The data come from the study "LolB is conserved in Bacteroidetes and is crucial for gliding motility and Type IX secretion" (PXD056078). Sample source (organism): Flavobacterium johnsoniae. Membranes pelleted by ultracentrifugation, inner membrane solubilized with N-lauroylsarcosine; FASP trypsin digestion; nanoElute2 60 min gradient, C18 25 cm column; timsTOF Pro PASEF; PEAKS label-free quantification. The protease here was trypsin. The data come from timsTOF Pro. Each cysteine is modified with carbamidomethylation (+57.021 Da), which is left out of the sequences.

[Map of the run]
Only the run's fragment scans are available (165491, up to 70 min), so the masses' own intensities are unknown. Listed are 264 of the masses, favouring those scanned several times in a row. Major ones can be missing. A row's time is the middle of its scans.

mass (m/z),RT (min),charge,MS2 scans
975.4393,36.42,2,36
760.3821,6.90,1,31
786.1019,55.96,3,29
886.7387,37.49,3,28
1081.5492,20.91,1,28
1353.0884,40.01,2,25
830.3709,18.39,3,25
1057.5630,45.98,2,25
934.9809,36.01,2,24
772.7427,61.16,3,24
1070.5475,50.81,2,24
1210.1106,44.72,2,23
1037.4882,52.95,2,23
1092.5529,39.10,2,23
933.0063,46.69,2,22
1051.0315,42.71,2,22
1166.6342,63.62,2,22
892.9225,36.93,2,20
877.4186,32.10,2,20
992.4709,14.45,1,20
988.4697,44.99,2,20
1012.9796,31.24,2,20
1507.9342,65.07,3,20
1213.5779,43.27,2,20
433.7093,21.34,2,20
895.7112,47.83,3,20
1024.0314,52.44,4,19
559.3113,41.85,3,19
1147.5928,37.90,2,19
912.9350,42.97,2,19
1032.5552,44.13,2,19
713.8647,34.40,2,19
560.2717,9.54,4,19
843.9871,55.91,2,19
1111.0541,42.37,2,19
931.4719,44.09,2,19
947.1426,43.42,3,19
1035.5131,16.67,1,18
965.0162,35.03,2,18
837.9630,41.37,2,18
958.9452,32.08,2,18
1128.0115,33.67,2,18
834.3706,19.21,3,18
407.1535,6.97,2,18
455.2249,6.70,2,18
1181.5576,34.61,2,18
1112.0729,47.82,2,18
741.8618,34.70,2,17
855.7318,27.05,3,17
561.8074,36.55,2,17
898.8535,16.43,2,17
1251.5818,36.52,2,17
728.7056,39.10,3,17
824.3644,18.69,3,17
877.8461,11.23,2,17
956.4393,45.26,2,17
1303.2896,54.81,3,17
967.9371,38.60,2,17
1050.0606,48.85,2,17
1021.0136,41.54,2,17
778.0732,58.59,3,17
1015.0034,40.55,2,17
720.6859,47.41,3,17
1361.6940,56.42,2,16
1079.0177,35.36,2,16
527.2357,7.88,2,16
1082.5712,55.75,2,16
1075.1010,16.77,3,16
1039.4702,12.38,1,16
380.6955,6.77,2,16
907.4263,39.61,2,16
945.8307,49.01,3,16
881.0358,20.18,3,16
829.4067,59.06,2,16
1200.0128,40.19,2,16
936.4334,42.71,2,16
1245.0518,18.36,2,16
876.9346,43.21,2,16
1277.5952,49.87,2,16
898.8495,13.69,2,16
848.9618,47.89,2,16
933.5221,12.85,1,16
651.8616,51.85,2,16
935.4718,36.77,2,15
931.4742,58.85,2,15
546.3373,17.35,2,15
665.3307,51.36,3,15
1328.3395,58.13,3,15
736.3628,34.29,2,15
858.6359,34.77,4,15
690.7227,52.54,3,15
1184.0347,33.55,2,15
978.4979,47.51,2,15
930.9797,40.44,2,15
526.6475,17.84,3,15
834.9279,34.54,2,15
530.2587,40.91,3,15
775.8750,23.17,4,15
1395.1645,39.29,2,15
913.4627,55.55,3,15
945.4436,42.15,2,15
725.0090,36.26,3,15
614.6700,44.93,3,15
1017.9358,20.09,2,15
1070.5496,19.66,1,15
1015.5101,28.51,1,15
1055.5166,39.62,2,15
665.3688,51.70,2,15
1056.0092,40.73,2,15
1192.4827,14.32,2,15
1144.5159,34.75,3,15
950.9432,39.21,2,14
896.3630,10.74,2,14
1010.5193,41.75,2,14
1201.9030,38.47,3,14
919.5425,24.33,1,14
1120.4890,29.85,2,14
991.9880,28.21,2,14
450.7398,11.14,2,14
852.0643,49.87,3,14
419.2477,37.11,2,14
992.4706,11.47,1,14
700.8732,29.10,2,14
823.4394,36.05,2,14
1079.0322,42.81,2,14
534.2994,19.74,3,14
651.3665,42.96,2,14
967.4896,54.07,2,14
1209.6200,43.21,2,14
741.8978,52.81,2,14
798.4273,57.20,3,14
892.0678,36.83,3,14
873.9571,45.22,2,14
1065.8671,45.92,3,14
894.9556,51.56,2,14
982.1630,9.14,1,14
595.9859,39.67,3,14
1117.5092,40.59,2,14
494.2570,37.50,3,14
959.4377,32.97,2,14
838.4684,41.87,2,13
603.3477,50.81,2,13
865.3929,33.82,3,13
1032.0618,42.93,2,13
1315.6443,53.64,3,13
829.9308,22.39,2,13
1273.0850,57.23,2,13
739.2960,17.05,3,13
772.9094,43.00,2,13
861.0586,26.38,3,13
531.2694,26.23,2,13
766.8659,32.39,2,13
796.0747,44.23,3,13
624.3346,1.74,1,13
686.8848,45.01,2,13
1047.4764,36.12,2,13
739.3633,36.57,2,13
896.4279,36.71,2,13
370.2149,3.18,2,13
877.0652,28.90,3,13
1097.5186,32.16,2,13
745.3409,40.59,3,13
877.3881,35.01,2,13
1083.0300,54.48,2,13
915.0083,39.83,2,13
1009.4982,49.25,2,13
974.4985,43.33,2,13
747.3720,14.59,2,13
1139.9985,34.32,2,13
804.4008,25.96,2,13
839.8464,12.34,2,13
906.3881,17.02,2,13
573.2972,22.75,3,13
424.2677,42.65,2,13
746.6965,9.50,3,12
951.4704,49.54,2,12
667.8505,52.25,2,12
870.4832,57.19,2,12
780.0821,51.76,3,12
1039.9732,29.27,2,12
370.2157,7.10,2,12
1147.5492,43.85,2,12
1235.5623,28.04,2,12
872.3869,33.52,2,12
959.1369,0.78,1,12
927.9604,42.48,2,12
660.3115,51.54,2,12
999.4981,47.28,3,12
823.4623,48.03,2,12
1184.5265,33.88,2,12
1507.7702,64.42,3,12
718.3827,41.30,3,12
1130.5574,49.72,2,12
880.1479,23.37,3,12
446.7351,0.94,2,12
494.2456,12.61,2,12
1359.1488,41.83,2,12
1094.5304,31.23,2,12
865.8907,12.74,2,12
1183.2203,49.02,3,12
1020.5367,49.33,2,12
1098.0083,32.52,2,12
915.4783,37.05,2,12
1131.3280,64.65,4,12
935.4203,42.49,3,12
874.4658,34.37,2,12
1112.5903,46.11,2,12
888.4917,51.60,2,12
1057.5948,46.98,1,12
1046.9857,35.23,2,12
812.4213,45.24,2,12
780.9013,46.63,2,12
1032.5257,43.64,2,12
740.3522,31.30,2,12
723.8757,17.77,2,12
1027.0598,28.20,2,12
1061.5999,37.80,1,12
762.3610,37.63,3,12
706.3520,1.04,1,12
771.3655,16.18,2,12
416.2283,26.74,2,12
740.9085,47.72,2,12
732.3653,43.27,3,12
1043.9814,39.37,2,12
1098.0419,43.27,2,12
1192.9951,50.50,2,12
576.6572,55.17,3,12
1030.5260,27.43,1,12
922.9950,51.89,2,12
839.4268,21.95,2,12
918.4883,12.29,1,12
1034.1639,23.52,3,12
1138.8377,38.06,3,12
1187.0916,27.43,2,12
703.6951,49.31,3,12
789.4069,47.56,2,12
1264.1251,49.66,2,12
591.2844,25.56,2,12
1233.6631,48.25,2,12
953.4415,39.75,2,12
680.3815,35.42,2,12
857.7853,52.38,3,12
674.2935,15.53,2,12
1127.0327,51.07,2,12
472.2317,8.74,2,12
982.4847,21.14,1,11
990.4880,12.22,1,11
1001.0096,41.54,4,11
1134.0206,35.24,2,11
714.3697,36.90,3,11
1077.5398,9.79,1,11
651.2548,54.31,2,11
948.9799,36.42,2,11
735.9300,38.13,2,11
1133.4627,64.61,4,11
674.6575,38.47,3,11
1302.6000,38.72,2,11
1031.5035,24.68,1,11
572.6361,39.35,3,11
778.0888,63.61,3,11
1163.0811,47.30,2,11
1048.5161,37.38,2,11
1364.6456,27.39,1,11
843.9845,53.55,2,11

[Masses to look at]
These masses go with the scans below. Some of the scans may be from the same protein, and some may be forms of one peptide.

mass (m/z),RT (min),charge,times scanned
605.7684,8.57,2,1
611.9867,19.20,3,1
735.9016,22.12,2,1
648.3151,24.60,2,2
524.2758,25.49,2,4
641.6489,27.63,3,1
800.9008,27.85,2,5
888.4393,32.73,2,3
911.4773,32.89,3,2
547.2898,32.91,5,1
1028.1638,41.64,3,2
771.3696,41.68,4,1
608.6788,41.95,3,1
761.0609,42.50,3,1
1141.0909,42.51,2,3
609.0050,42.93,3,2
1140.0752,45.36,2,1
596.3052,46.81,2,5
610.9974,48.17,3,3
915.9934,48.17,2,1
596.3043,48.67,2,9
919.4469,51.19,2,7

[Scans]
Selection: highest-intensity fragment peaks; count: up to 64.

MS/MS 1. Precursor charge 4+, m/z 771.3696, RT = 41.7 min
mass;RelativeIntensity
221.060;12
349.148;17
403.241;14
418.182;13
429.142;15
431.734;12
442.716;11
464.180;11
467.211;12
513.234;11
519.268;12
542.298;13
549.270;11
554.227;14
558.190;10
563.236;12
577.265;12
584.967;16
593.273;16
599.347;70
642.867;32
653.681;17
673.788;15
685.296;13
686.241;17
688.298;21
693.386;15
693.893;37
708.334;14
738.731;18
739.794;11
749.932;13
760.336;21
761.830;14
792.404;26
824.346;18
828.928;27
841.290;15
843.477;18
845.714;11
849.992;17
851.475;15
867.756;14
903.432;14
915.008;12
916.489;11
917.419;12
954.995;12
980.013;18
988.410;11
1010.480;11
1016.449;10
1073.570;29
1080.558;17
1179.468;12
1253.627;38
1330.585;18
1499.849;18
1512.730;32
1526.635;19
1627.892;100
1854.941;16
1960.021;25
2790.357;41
Plausible peptides:
1. NYADIMTEGEMEAELTSPPHVPKPVGNR	good, 90%
Source protein: Copper-containing nitrite reductase (SAMN05444388_105164, A0A1M5NZE9)
Labelled peaks: b(3) (349.148), b(4) (464.180), y(5) (542.298), a(5) (549.270), b(5) (577.265), y(11)²⁺ (599.347), y(12)²⁺ (642.867), y(18)³⁺ (653.681), y(13)²⁺ (693.386), y(14)²⁺ (749.932), y(22)³⁺ (792.404), y(18)²⁺ (980.013), y(23)²⁺ (1253.627), y(15) (1627.892)

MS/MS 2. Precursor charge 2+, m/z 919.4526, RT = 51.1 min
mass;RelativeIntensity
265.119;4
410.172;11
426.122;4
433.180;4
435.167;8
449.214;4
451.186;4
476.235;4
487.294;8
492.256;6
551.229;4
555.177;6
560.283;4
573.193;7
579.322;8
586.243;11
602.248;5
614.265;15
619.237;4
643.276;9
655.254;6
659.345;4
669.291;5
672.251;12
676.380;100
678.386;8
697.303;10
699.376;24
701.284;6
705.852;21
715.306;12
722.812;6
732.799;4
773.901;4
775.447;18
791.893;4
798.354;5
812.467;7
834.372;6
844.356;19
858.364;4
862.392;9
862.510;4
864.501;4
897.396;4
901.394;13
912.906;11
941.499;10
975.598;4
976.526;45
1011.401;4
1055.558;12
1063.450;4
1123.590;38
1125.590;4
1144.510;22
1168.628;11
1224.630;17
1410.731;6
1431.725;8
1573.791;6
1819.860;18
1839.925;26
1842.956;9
Plausible peptides:
1. YTYWTFGGSVPGSFIR	firm, 99%
Source protein: Copper-containing nitrite reductase (SAMN05444388_105164, A0A1M5NZE9)
Labelled peaks: b(2) (265.119), b(3)-H2O (410.172), y(5) (579.322), b(4) (614.265), y(6)-NH3 (659.345), y(6) (676.380), b(5)-H2O (697.303), y(13)²⁺ (705.852), b(5) (715.306), y(7) (775.447), b(6)-H2O (844.356), b(6) (862.392), b(7)-H2O (901.394), y(10) (976.526), b(9) (1063.450), y(11) (1123.590), b(10)-H2O (1144.510), y(12) (1224.630), y(13) (1410.731), y(14) (1573.791)

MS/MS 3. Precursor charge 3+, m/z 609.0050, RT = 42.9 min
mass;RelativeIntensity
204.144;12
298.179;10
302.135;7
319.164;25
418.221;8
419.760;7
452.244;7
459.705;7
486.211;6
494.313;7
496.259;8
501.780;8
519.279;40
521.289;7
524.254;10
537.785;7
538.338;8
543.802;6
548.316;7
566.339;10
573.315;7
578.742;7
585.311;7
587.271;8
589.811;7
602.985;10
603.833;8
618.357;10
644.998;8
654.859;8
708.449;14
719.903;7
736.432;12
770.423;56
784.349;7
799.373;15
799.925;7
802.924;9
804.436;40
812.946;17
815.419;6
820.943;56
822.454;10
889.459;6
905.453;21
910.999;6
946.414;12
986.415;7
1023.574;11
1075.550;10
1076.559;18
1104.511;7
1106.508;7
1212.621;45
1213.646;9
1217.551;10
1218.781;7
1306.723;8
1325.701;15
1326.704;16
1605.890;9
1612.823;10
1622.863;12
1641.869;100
Plausible peptides:
1. AITTILHGLTGEVTVN[Deamidated]GK	good, 90%
Source protein: Copper-containing nitrite reductase (SAMN05444388_105164, A0A1M5NZE9)
Labelled peaks: y(3)-NH3 (302.135), y(3) (319.164), y(5) (519.279), y(6) (618.357), y(14)²⁺ (719.903), y(15)²⁺ (770.423), b(16)-NH3²⁺ (802.924), y(16)²⁺ (820.943), y(9) (905.453), y(11) (1075.550), y(12) (1212.621), b(13) (1306.723), y(13) (1325.701), y(13)+i (1326.704), y(16)-H2O (1622.863)

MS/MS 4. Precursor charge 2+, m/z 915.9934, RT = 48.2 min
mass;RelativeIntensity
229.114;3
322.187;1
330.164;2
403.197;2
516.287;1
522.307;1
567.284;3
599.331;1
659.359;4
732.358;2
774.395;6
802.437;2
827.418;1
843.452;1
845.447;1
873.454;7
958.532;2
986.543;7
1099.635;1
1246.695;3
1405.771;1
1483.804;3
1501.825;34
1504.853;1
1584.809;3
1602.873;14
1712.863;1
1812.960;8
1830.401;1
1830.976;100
Plausible peptides:
1. VETPGTFILVDHSIFR	firm, 99%
Source protein: Copper-containing nitrite reductase (SAMN05444388_105164, A0A1M5NZE9)
Labelled peaks: b(2) (229.114), y(2) (322.187), b(3) (330.164), PGTF internal (403.197), y(4) (522.307), b(6)-H2O (567.284), y(5) (659.359), b(7) (732.358), y(6) (774.395), b(8)-H2O (827.418), b(8) (845.447), y(7) (873.454), b(9) (958.532), y(8) (986.543), y(9) (1099.635), y(10) (1246.695), y(13)-H2O (1483.804), y(13) (1501.825), y(14) (1602.873), precursor (1830.976)

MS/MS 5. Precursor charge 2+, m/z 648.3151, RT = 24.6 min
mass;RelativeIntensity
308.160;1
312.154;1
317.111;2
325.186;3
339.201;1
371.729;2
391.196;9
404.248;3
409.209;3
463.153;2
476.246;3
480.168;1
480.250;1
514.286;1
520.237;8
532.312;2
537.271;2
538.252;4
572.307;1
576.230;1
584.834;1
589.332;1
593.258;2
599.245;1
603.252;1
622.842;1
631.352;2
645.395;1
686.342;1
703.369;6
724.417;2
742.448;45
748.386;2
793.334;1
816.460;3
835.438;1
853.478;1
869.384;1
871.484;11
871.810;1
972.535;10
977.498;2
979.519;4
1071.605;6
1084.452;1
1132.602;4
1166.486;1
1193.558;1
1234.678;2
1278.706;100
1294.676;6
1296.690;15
Plausible peptides:
1. NSDYLNISQNK	good, 90%
Source protein: Peptidase M14 (BKM63_18310, A0A1J7CMD8)
Labelled peaks: b(3) (317.111), b(4)-NH3 (463.153), y(4) (476.246), b(4) (480.168), y(5)-NH3 (572.307), b(5)-NH3 (576.230), y(5) (589.332), b(5) (593.258), y(6)-NH3 (686.342), y(6) (703.369), y(7) (816.460), y(8) (979.519)
Probably mixed in: QPVTEPLQTGVK [z=2] - b(3) (325.186), y(4) (404.248), y(5) (532.312), y(6) (645.395), y(7) (742.448), y(8) (871.484), y(9) (972.535), y(10) (1071.605)

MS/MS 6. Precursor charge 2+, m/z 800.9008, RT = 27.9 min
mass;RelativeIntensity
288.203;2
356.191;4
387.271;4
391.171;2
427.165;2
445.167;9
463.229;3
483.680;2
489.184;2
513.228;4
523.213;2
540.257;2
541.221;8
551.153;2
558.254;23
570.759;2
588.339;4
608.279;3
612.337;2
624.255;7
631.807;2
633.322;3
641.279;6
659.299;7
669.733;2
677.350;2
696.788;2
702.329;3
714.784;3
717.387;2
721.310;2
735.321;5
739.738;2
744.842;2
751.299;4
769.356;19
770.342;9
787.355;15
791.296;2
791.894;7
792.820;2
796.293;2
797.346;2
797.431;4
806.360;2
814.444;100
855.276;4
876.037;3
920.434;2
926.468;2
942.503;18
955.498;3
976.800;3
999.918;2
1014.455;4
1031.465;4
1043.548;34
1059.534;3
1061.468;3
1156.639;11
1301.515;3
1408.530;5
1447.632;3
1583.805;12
Plausible peptides:
1. DSQNLTQPESNVLR	firm, 99%
Source protein: Peptidase M14 (BKM63_18310, A0A1J7CMD8)
Labelled peaks: y(2) (288.203), QNL internal (356.191), y(3) (387.271), b(4)-H2O (427.165), b(4) (445.167), b(5)-NH3 (541.221), b(5) (558.254), y(5) (588.339), b(6)-H2O (641.279), b(6) (659.299), y(6) (717.387), b(7)-H2O (769.356), b(7)-NH3 (770.342), b(7) (787.355), precursor-H2O²⁺ (791.894), y(7) (814.444), y(8) (942.503), y(9) (1043.548), y(10) (1156.639)

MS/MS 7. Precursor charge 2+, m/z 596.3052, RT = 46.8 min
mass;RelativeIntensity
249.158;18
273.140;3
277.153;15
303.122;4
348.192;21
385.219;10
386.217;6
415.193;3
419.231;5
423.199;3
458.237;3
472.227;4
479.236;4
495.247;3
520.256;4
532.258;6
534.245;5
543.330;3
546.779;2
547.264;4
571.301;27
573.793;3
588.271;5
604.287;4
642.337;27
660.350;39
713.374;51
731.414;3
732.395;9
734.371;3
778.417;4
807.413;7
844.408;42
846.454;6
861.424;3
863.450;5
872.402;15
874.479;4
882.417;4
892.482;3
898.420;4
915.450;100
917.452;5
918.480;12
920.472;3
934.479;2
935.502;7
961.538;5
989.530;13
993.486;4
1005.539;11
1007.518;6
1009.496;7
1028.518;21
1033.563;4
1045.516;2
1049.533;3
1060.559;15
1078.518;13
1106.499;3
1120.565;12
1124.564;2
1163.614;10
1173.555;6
Plausible peptides:
1. YIAPSQLEDR	fair, 75%
2. none of these	speculative, 25%
Source protein: Dipeptidyl aminopeptidase/acylaminoacyl peptidase (BKM63_17525, A0A1J7BPZ8), if the peptide is right
Labelled peaks: a(2) (249.158), b(2) (277.153), b(3) (348.192), y(8)²⁺ (458.237), b(6)-H2O (642.337), y(7) (844.408), y(8)-NH3 (898.420), y(8) (915.450), y(9) (1028.518)

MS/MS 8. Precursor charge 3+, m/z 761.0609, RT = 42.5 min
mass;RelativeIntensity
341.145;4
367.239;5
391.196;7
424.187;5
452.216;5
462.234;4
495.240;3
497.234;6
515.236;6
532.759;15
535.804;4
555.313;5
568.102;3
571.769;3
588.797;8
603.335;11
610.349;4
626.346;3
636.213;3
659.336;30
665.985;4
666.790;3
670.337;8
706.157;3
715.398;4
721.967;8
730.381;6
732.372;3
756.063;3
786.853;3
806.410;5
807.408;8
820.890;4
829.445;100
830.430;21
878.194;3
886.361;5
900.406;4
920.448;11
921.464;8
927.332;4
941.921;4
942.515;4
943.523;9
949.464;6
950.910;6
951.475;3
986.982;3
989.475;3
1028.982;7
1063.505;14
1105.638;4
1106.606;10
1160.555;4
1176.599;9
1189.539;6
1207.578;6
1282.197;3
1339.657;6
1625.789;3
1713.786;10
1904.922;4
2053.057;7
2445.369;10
Plausible peptides:
1. NIYSGTIQEGIYLPEGGTIQK	good, 90%
Source protein: Copper-containing nitrite reductase (SAMN05444388_105164, A0A1M5NZE9)
Labelled peaks: PEGG internal (341.145), b(3) (391.196), y(6) (603.335), y(8) (829.445), y(9) (942.515), b(9)-NH3 (989.475), b(10) (1063.505), b(11) (1176.599), b(12) (1339.657)
Probably mixed in: GITITSAATTCTWNFPTEQGK [z=3] - y(6) (659.336), b(8) (715.398), y(8) (920.448), y(10) (1207.578)

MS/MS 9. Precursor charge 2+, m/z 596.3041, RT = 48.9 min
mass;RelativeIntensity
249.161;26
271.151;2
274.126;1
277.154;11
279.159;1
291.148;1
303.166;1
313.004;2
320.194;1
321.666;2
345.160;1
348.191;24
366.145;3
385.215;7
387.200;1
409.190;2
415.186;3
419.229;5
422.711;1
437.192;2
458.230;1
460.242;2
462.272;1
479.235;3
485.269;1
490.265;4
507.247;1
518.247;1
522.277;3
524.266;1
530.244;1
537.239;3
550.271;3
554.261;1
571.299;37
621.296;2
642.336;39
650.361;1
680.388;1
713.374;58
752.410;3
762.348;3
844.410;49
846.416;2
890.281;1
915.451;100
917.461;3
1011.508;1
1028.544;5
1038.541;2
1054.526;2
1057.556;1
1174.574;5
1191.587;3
Plausible peptides:
1. YIAPSQLEDR	good, 90%
Source protein: Dipeptidyl aminopeptidase/acylaminoacyl peptidase (BKM63_17525, A0A1J7BPZ8)
Labelled peaks: a(2) (249.161), b(2) (277.154), a(3) (320.194), y(5)-H2O²⁺ (321.666), b(3) (348.191), y(7)²⁺ (422.711), y(8)²⁺ (458.230), y(7) (844.410), y(8) (915.451), y(9)-NH3 (1011.508), y(9) (1028.544)

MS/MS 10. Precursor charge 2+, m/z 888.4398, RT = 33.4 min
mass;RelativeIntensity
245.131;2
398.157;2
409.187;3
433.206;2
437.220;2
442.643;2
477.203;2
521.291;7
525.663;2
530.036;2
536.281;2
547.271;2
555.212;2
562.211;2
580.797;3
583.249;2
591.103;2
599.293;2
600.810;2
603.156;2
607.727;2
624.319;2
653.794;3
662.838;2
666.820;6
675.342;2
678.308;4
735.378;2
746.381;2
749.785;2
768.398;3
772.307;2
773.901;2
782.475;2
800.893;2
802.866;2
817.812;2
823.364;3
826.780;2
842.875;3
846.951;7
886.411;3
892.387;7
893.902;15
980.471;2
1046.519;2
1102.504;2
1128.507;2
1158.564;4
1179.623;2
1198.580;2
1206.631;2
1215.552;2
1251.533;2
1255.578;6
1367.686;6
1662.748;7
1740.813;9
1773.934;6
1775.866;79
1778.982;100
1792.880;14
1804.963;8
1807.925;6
Plausible peptides:
1. IPFYGPAGNQINAGNDK	good, 90%
Source protein: Outer membrane protein beta-barrel domain-containing protein (SAMN05444388_104183, A0A1M6UZY8)
Labelled peaks: y(4) (433.206), b(6) (675.342), b(7) (746.381), y(16)-NH3²⁺ (823.364), b(11) (1158.564), y(12) (1198.580), y(13) (1255.578), y(16) (1662.748), precursor (1775.866)

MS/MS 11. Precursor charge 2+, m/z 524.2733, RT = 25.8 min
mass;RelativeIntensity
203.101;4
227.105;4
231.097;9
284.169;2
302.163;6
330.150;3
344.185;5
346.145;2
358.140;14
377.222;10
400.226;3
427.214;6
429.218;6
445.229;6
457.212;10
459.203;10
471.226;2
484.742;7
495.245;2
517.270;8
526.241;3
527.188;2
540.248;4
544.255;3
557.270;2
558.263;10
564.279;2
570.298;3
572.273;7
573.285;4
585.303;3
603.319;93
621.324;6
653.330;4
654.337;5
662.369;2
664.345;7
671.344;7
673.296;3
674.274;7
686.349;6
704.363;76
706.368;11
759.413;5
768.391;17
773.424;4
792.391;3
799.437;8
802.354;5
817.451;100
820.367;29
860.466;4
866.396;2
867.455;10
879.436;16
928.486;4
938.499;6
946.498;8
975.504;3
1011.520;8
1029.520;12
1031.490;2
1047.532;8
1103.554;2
Plausible peptides:
1. TEITPEMVK	firm, 99%
Source protein: Copper-containing nitrite reductase (SAMN05444388_105164, A0A1M5NZE9)
Labelled peaks: a(2) (203.101), PE internal (227.105), b(2) (231.097), y(5)²⁺ (302.163), b(3) (344.185), y(3) (377.222), y(7)-H2O²⁺ (400.226), b(4)-H2O (427.214), b(4) (445.229), PEMV internal (457.212), y(5)-H2O (585.303), y(5) (603.319), y(6)-H2O (686.349), y(6) (704.363), y(7)-H2O (799.437), b(7) (802.354), y(7) (817.451), y(8)-H2O (928.486), y(8) (946.498)

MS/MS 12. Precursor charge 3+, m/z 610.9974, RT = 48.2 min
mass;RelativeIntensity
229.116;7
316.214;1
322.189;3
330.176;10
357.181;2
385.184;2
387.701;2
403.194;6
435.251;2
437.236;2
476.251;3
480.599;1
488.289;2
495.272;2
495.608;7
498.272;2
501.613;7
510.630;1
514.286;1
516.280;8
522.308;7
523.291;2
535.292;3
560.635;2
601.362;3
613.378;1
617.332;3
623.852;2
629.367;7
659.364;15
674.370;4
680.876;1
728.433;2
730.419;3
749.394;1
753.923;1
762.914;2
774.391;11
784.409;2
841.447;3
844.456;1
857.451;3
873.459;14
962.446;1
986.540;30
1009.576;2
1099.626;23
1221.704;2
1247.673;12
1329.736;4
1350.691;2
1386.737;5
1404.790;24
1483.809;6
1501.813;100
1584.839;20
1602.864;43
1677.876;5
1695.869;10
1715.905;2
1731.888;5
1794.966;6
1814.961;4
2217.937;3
The same neutral mass as scan 4, at another charge and at about the same time. The peaks in common include scan 4's y(4), y(5), y(6), y(7), y(8), y(9), y(13) and y(14).
Plausible peptides:
1. VETPGTFILVDHSIFR	firm, 99%
Source protein: Copper-containing nitrite reductase (SAMN05444388_105164, A0A1M5NZE9)
Labelled peaks: b(2) (229.116), y(2) (322.189), y(6)²⁺ (387.701), y(7)²⁺ (437.236), PGTFI internal (516.280), y(4) (522.308), y(10)²⁺ (623.852), PGTFIL internal (629.367), y(5) (659.364), y(11)²⁺ (674.370), y(6) (774.391), y(15)-H2O²⁺ (857.451), y(7) (873.459), y(8) (986.540), y(9) (1099.626), y(11)-H2O (1329.736), y(12)-H2O (1386.737), y(12) (1404.790), y(13)-H2O (1483.809), y(13) (1501.813), y(14)-H2O (1584.839), y(14) (1602.864), y(15) (1731.888)

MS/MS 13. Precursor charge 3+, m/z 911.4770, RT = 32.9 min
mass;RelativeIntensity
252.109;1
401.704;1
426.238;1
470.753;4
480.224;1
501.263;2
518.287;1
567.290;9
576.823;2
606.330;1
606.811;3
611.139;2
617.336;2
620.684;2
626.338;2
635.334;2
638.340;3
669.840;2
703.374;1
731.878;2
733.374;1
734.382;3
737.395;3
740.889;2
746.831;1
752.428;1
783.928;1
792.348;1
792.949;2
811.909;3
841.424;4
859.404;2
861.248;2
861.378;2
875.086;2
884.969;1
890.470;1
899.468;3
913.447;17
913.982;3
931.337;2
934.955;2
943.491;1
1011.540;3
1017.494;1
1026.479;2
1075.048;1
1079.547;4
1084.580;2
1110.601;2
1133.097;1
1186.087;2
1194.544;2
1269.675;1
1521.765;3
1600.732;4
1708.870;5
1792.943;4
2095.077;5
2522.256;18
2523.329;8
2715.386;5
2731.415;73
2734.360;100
Plausible peptides:
1. LPHNIDLHAVTGPGGGATSSLVAPGHEK	good, 90%
Source protein: Copper-containing nitrite reductase (SAMN05444388_105164, A0A1M5NZE9)
Labelled peaks: b(8)²⁺ (470.753), y(5) (567.290), b(11)²⁺ (606.330), b(12)-NH3²⁺ (626.338), b(14)-NH3²⁺ (703.374), b(15)-NH3²⁺ (731.878), y(7) (737.395), y(18)²⁺ (811.909), y(26)³⁺ (841.424), b(9) (1011.540), b(23)-NH3²⁺ (1075.048), y(23)²⁺ (1079.547), b(10) (1110.601), y(17) (1521.765), b(18) (1708.870), y(20) (1792.943), b(22) (2095.077), y(26) (2522.256)

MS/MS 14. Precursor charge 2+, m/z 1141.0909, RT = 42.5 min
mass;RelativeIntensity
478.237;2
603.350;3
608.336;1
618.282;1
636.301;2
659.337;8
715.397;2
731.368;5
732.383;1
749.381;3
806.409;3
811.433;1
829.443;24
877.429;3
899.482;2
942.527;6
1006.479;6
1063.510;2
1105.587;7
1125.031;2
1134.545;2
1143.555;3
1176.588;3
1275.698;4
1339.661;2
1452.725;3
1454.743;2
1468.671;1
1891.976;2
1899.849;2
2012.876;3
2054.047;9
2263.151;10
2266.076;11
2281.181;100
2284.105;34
The same neutral mass as scan 8, in a different charge state and at about the same time. Shared peaks include scan 8's b(10), b(11), b(12), y(6), y(8) and y(9).
Plausible peptides:
1. NIYSGTIQEGIYLPEGGTIQK	firm, 99%
Source protein: Copper-containing nitrite reductase (SAMN05444388_105164, A0A1M5NZE9)
Labelled peaks: b(4) (478.237), y(6) (603.350), b(6)-H2O (618.282), b(6) (636.301), b(7)-H2O (731.368), y(7) (732.383), b(7) (749.381), y(8)-H2O (811.433), y(8) (829.443), b(8) (877.429), y(9) (942.527), b(9) (1006.479), b(10) (1063.510), y(10) (1105.587), b(11) (1176.588), y(12) (1275.698), b(12) (1339.661), b(13) (1452.725), y(19) (2054.047), precursor (2281.181)

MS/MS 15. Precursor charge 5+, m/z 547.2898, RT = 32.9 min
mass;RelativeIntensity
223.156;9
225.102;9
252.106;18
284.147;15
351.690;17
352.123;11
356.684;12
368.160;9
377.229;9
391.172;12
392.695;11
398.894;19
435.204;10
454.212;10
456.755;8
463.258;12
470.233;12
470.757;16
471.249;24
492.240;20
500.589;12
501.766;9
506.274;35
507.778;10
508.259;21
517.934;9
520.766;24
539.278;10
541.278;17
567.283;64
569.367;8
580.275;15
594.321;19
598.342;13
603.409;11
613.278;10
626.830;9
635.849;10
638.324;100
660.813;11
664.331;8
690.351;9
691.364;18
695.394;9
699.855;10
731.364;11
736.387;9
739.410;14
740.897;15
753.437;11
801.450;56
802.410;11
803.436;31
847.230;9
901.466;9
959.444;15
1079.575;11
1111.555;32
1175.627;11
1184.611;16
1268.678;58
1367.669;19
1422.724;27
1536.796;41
Plausible peptides:
1. LPHNIDLHAVTGPGGGATSSLVAPGHEK	good, 90%
Source protein: Copper-containing nitrite reductase (SAMN05444388_105164, A0A1M5NZE9)
Labelled peaks: y(5)²⁺ (284.147), y(4) (470.233), b(8)²⁺ (470.757), b(9)²⁺ (506.274), y(5) (567.283), y(6) (638.324), b(6) (690.351), b(7) (803.436), y(25)-NH3²⁺ (1184.611), b(12) (1268.678), y(15) (1367.669), b(14) (1422.724), b(16) (1536.796)

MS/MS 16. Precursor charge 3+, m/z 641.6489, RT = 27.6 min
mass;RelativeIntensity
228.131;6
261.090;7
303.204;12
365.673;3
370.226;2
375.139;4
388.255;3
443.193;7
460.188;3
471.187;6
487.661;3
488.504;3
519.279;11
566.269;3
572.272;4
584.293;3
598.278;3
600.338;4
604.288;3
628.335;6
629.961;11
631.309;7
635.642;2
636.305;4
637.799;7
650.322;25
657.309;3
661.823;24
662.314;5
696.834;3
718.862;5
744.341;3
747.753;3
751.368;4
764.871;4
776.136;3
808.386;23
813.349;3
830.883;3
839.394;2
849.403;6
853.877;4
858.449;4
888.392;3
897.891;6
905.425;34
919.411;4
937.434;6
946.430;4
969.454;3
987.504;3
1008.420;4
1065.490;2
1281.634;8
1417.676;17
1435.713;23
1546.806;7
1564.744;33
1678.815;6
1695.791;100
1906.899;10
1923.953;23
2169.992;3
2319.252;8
Plausible peptides:
1. LNMEIKEQEGTMTDGVK	firm, 99%
Source protein: Copper-containing nitrite reductase (SAMN05444388_105164, A0A1M5NZE9)
Labelled peaks: b(2) (228.131), ME internal (261.090), y(3) (303.204), b(4)-NH3 (471.187), y(5) (519.279), precursor-H2O³⁺ (635.642), y(6) (650.322), y(12)²⁺ (661.823), b(13)-H2O²⁺ (744.341), y(7) (751.368), y(8) (808.386), y(15)-H2O²⁺ (839.394), b(7) (858.449), y(16)²⁺ (905.425), y(9)-H2O (919.411), y(9) (937.434), y(10) (1065.490), y(13) (1435.713), y(14) (1564.744), y(15) (1695.791)

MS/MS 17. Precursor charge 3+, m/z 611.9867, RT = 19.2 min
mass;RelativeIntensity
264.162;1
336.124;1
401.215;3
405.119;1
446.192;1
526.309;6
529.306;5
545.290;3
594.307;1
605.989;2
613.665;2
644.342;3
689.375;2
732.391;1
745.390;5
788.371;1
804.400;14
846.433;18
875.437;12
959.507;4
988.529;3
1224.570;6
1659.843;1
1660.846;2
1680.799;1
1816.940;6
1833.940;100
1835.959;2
Plausible peptides:
1. RFASINDLQIKEEDR	tentative, 60%
2. none of these	tentative, 40%
Source protein: Nuclear transport factor 2 family protein (SAMN05444388_11016, A0A1M5SIT3), if the peptide is right
Labelled peaks: precursor-H2O³⁺ (605.989), b(6) (689.375), b(7) (804.400), b(14) (1659.843), y(14)-NH3 (1660.846), precursor (1833.940)

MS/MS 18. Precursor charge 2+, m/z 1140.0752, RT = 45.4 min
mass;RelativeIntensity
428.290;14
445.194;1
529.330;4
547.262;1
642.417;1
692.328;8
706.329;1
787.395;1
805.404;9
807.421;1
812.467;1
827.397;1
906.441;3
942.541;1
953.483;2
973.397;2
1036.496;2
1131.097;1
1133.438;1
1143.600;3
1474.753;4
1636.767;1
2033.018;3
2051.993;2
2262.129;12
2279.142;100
Plausible peptides:
1. VFETSQITETSNWNLTPIAK	good, 90%
Source protein: Lipoprotein (SAMN05444388_102363, A0A1M5J2U7)
Labelled peaks: y(4) (428.290), y(5) (529.330), y(6) (642.417), b(6) (692.328), b(7)-H2O (787.395), b(7) (805.404), b(8) (906.441), y(8) (942.541), precursor-H2O²⁺ (1131.097), y(10) (1143.600), y(13) (1474.753), y(18) (2033.018), precursor (2279.142)

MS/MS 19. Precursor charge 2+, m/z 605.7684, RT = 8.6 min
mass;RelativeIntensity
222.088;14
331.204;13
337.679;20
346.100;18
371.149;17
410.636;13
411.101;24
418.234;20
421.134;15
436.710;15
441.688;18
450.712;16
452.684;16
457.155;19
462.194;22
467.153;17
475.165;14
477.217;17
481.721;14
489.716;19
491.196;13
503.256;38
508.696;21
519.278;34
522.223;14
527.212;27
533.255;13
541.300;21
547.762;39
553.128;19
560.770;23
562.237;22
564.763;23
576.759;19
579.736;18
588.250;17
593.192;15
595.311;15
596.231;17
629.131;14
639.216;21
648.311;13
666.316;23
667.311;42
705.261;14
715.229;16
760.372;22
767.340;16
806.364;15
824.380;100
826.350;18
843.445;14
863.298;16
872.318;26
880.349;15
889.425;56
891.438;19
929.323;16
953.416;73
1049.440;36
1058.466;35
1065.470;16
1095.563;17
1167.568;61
Plausible peptides:
1. EQEGTM[Oxidation]TDGVK	firm, 99%
Source protein: Copper-containing nitrite reductase (SAMN05444388_105164, A0A1M5NZE9)
Labelled peaks: y(4) (418.234), y(9)²⁺ (477.217), y(5) (519.278), b(5)-H2O (527.212), y(6)-H2O (648.311), y(6) (666.316), y(8)-H2O (806.364), y(8) (824.380), y(9)-CH4SO (889.425), y(9) (953.416)

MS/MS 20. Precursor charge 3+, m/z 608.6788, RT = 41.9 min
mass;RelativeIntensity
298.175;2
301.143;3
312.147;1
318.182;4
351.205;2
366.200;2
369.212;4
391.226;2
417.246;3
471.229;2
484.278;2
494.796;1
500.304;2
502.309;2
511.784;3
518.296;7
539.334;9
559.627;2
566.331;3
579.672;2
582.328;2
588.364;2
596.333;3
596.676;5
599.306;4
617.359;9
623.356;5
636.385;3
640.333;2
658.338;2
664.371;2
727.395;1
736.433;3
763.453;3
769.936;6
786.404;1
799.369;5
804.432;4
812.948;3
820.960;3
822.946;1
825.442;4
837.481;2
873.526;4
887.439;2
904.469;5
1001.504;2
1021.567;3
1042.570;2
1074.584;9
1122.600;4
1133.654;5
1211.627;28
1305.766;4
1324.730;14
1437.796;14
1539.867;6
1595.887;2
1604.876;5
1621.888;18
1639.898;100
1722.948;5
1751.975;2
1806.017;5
Against scan 3, the neutral mass is about 0.98 Da lighter. Shifted by that mass: scan 3's y(3) to 318.182, y(5) to 518.296, y(9) to 904.469, y(11) to 1074.584, y(12) to 1211.627.
Plausible peptides:
1. AITTILHGLTGEVTVNGK	firm, 99%
Source protein: Copper-containing nitrite reductase (SAMN05444388_105164, A0A1M5NZE9)
Labelled peaks: y(3) (318.182), b(4)-H2O (369.212), y(4) (417.246), b(5) (500.304), b(10)-H2O²⁺ (502.309), y(5) (518.296), y(6) (617.359), y(15)²⁺ (769.936), y(8)-NH3 (786.404), y(9)-NH3 (887.439), y(9) (904.469), y(11) (1074.584), y(12) (1211.627), y(13) (1324.730), y(14) (1437.796), y(16)-H2O (1621.888), y(16) (1639.898)

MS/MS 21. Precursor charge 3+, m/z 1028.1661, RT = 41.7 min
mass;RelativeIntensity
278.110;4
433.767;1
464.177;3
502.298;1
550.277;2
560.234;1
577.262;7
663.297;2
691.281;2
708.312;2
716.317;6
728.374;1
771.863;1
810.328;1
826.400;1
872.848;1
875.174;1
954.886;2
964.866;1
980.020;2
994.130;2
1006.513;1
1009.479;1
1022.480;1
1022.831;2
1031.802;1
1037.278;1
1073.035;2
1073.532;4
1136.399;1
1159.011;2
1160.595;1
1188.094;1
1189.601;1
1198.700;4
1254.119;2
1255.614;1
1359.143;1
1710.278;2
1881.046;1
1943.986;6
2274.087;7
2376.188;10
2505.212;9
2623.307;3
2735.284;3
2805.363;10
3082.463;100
Same neutral mass as scan 1, at another charge and at about the same time. Recurring here: scan 1's b(4), b(5) and y(18)²⁺.
Plausible peptides:
1. NYADIMTEGEMEAELTSPPHVPKPVGNR	good, 90%
Source protein: Copper-containing nitrite reductase (SAMN05444388_105164, A0A1M5NZE9)
Labelled peaks: b(2) (278.110), y(8)²⁺ (433.767), b(4) (464.177), y(9)²⁺ (502.298), b(5)-NH3 (560.234), b(5) (577.262), b(6)-NH3 (691.281), b(6) (708.312), y(18)²⁺ (980.020), precursor-NH3³⁺ (1022.480), y(20)²⁺ (1073.035), y(22)²⁺ (1188.094), y(25)-NH3²⁺ (1359.143), y(21) (2274.087), y(26) (2805.363), precursor (3082.463)

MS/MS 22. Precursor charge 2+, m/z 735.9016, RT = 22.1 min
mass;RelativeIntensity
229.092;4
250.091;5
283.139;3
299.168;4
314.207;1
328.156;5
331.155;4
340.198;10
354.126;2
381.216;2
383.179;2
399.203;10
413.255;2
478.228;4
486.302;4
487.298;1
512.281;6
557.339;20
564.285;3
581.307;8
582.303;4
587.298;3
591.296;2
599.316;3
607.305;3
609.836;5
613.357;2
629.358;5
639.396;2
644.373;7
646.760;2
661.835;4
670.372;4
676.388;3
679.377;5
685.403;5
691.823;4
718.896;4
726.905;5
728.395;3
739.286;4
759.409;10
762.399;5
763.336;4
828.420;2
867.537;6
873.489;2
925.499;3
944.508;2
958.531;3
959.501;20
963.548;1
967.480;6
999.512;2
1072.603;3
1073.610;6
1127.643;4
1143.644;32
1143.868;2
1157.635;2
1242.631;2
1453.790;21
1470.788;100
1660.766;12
Plausible peptides: not identified

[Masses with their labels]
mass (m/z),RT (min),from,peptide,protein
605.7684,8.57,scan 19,EQEGTM[Oxidation]TDGVK,Copper-containing nitrite reductase (A0A1M5NZE9)
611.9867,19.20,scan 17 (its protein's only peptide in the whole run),RFASINDLQIKEEDR (uncertain),"Nuclear transport factor 2 family protein (A0A1M5SIT3), if the peptide is right (rests on one peptide)"
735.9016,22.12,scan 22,no label,-
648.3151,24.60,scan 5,NSDYLNISQNK,Peptidase M14 (A0A1J7CMD8)
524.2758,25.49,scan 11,TEITPEMVK,Copper-containing nitrite reductase (A0A1M5NZE9)
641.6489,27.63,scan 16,LNMEIKEQEGTMTDGVK,Copper-containing nitrite reductase (A0A1M5NZE9)
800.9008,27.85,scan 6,DSQNLTQPESNVLR,Peptidase M14 (A0A1J7CMD8)
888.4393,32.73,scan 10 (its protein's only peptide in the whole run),IPFYGPAGNQINAGNDK,Outer membrane protein beta-barrel domain-containing protein (A0A1M6UZY8) (rests on one peptide)
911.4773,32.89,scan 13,LPHNIDLHAVTGPGGGATSSLVAPGHEK,Copper-containing nitrite reductase (A0A1M5NZE9)
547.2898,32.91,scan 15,LPHNIDLHAVTGPGGGATSSLVAPGHEK,Copper-containing nitrite reductase (A0A1M5NZE9)
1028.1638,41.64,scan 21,NYADIMTEGEMEAELTSPPHVPKPVGNR,Copper-containing nitrite reductase (A0A1M5NZE9)
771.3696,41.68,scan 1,NYADIMTEGEMEAELTSPPHVPKPVGNR,Copper-containing nitrite reductase (A0A1M5NZE9)
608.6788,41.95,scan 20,AITTILHGLTGEVTVNGK,Copper-containing nitrite reductase (A0A1M5NZE9)
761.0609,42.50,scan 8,NIYSGTIQEGIYLPEGGTIQK,Copper-containing nitrite reductase (A0A1M5NZE9)
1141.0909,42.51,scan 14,NIYSGTIQEGIYLPEGGTIQK,Copper-containing nitrite reductase (A0A1M5NZE9)
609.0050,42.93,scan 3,AITTILHGLTGEVTVN[Deamidated]GK,Copper-containing nitrite reductase (A0A1M5NZE9)
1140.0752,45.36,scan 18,VFETSQITETSNWNLTPIAK,Lipoprotein (A0A1M5J2U7)
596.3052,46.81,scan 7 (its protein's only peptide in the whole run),YIAPSQLEDR (uncertain),"Dipeptidyl aminopeptidase/acylaminoacyl peptidase (A0A1J7BPZ8), if the peptide is right (rests on one peptide)"
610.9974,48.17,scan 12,VETPGTFILVDHSIFR,Copper-containing nitrite reductase (A0A1M5NZE9)
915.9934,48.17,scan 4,VETPGTFILVDHSIFR,Copper-containing nitrite reductase (A0A1M5NZE9)
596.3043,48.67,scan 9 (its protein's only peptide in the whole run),YIAPSQLEDR,Dipeptidyl aminopeptidase/acylaminoacyl peptidase (A0A1J7BPZ8) (rests on one peptide)
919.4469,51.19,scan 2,YTYWTFGGSVPGSFIR,Copper-containing nitrite reductase (A0A1M5NZE9)

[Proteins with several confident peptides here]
- Scans 1, 2, 3, 4, 8, 11, 12, 13, 14, 15, 16, 19, 20 and 21: 9 peptides of Copper-containing nitrite reductase (SAMN05444388_105164, A0A1M5NZE9). These scans cover residues 32-59, 66-98, 117-144, 303-318, 337-357, 419-436 and 468-476 of its 479 residues.
- Scans 5 and 6: 2 peptides of Peptidase M14 (BKM63_18310, A0A1J7CMD8). These scans cover residues 129-142 and 278-288 of its 384 residues.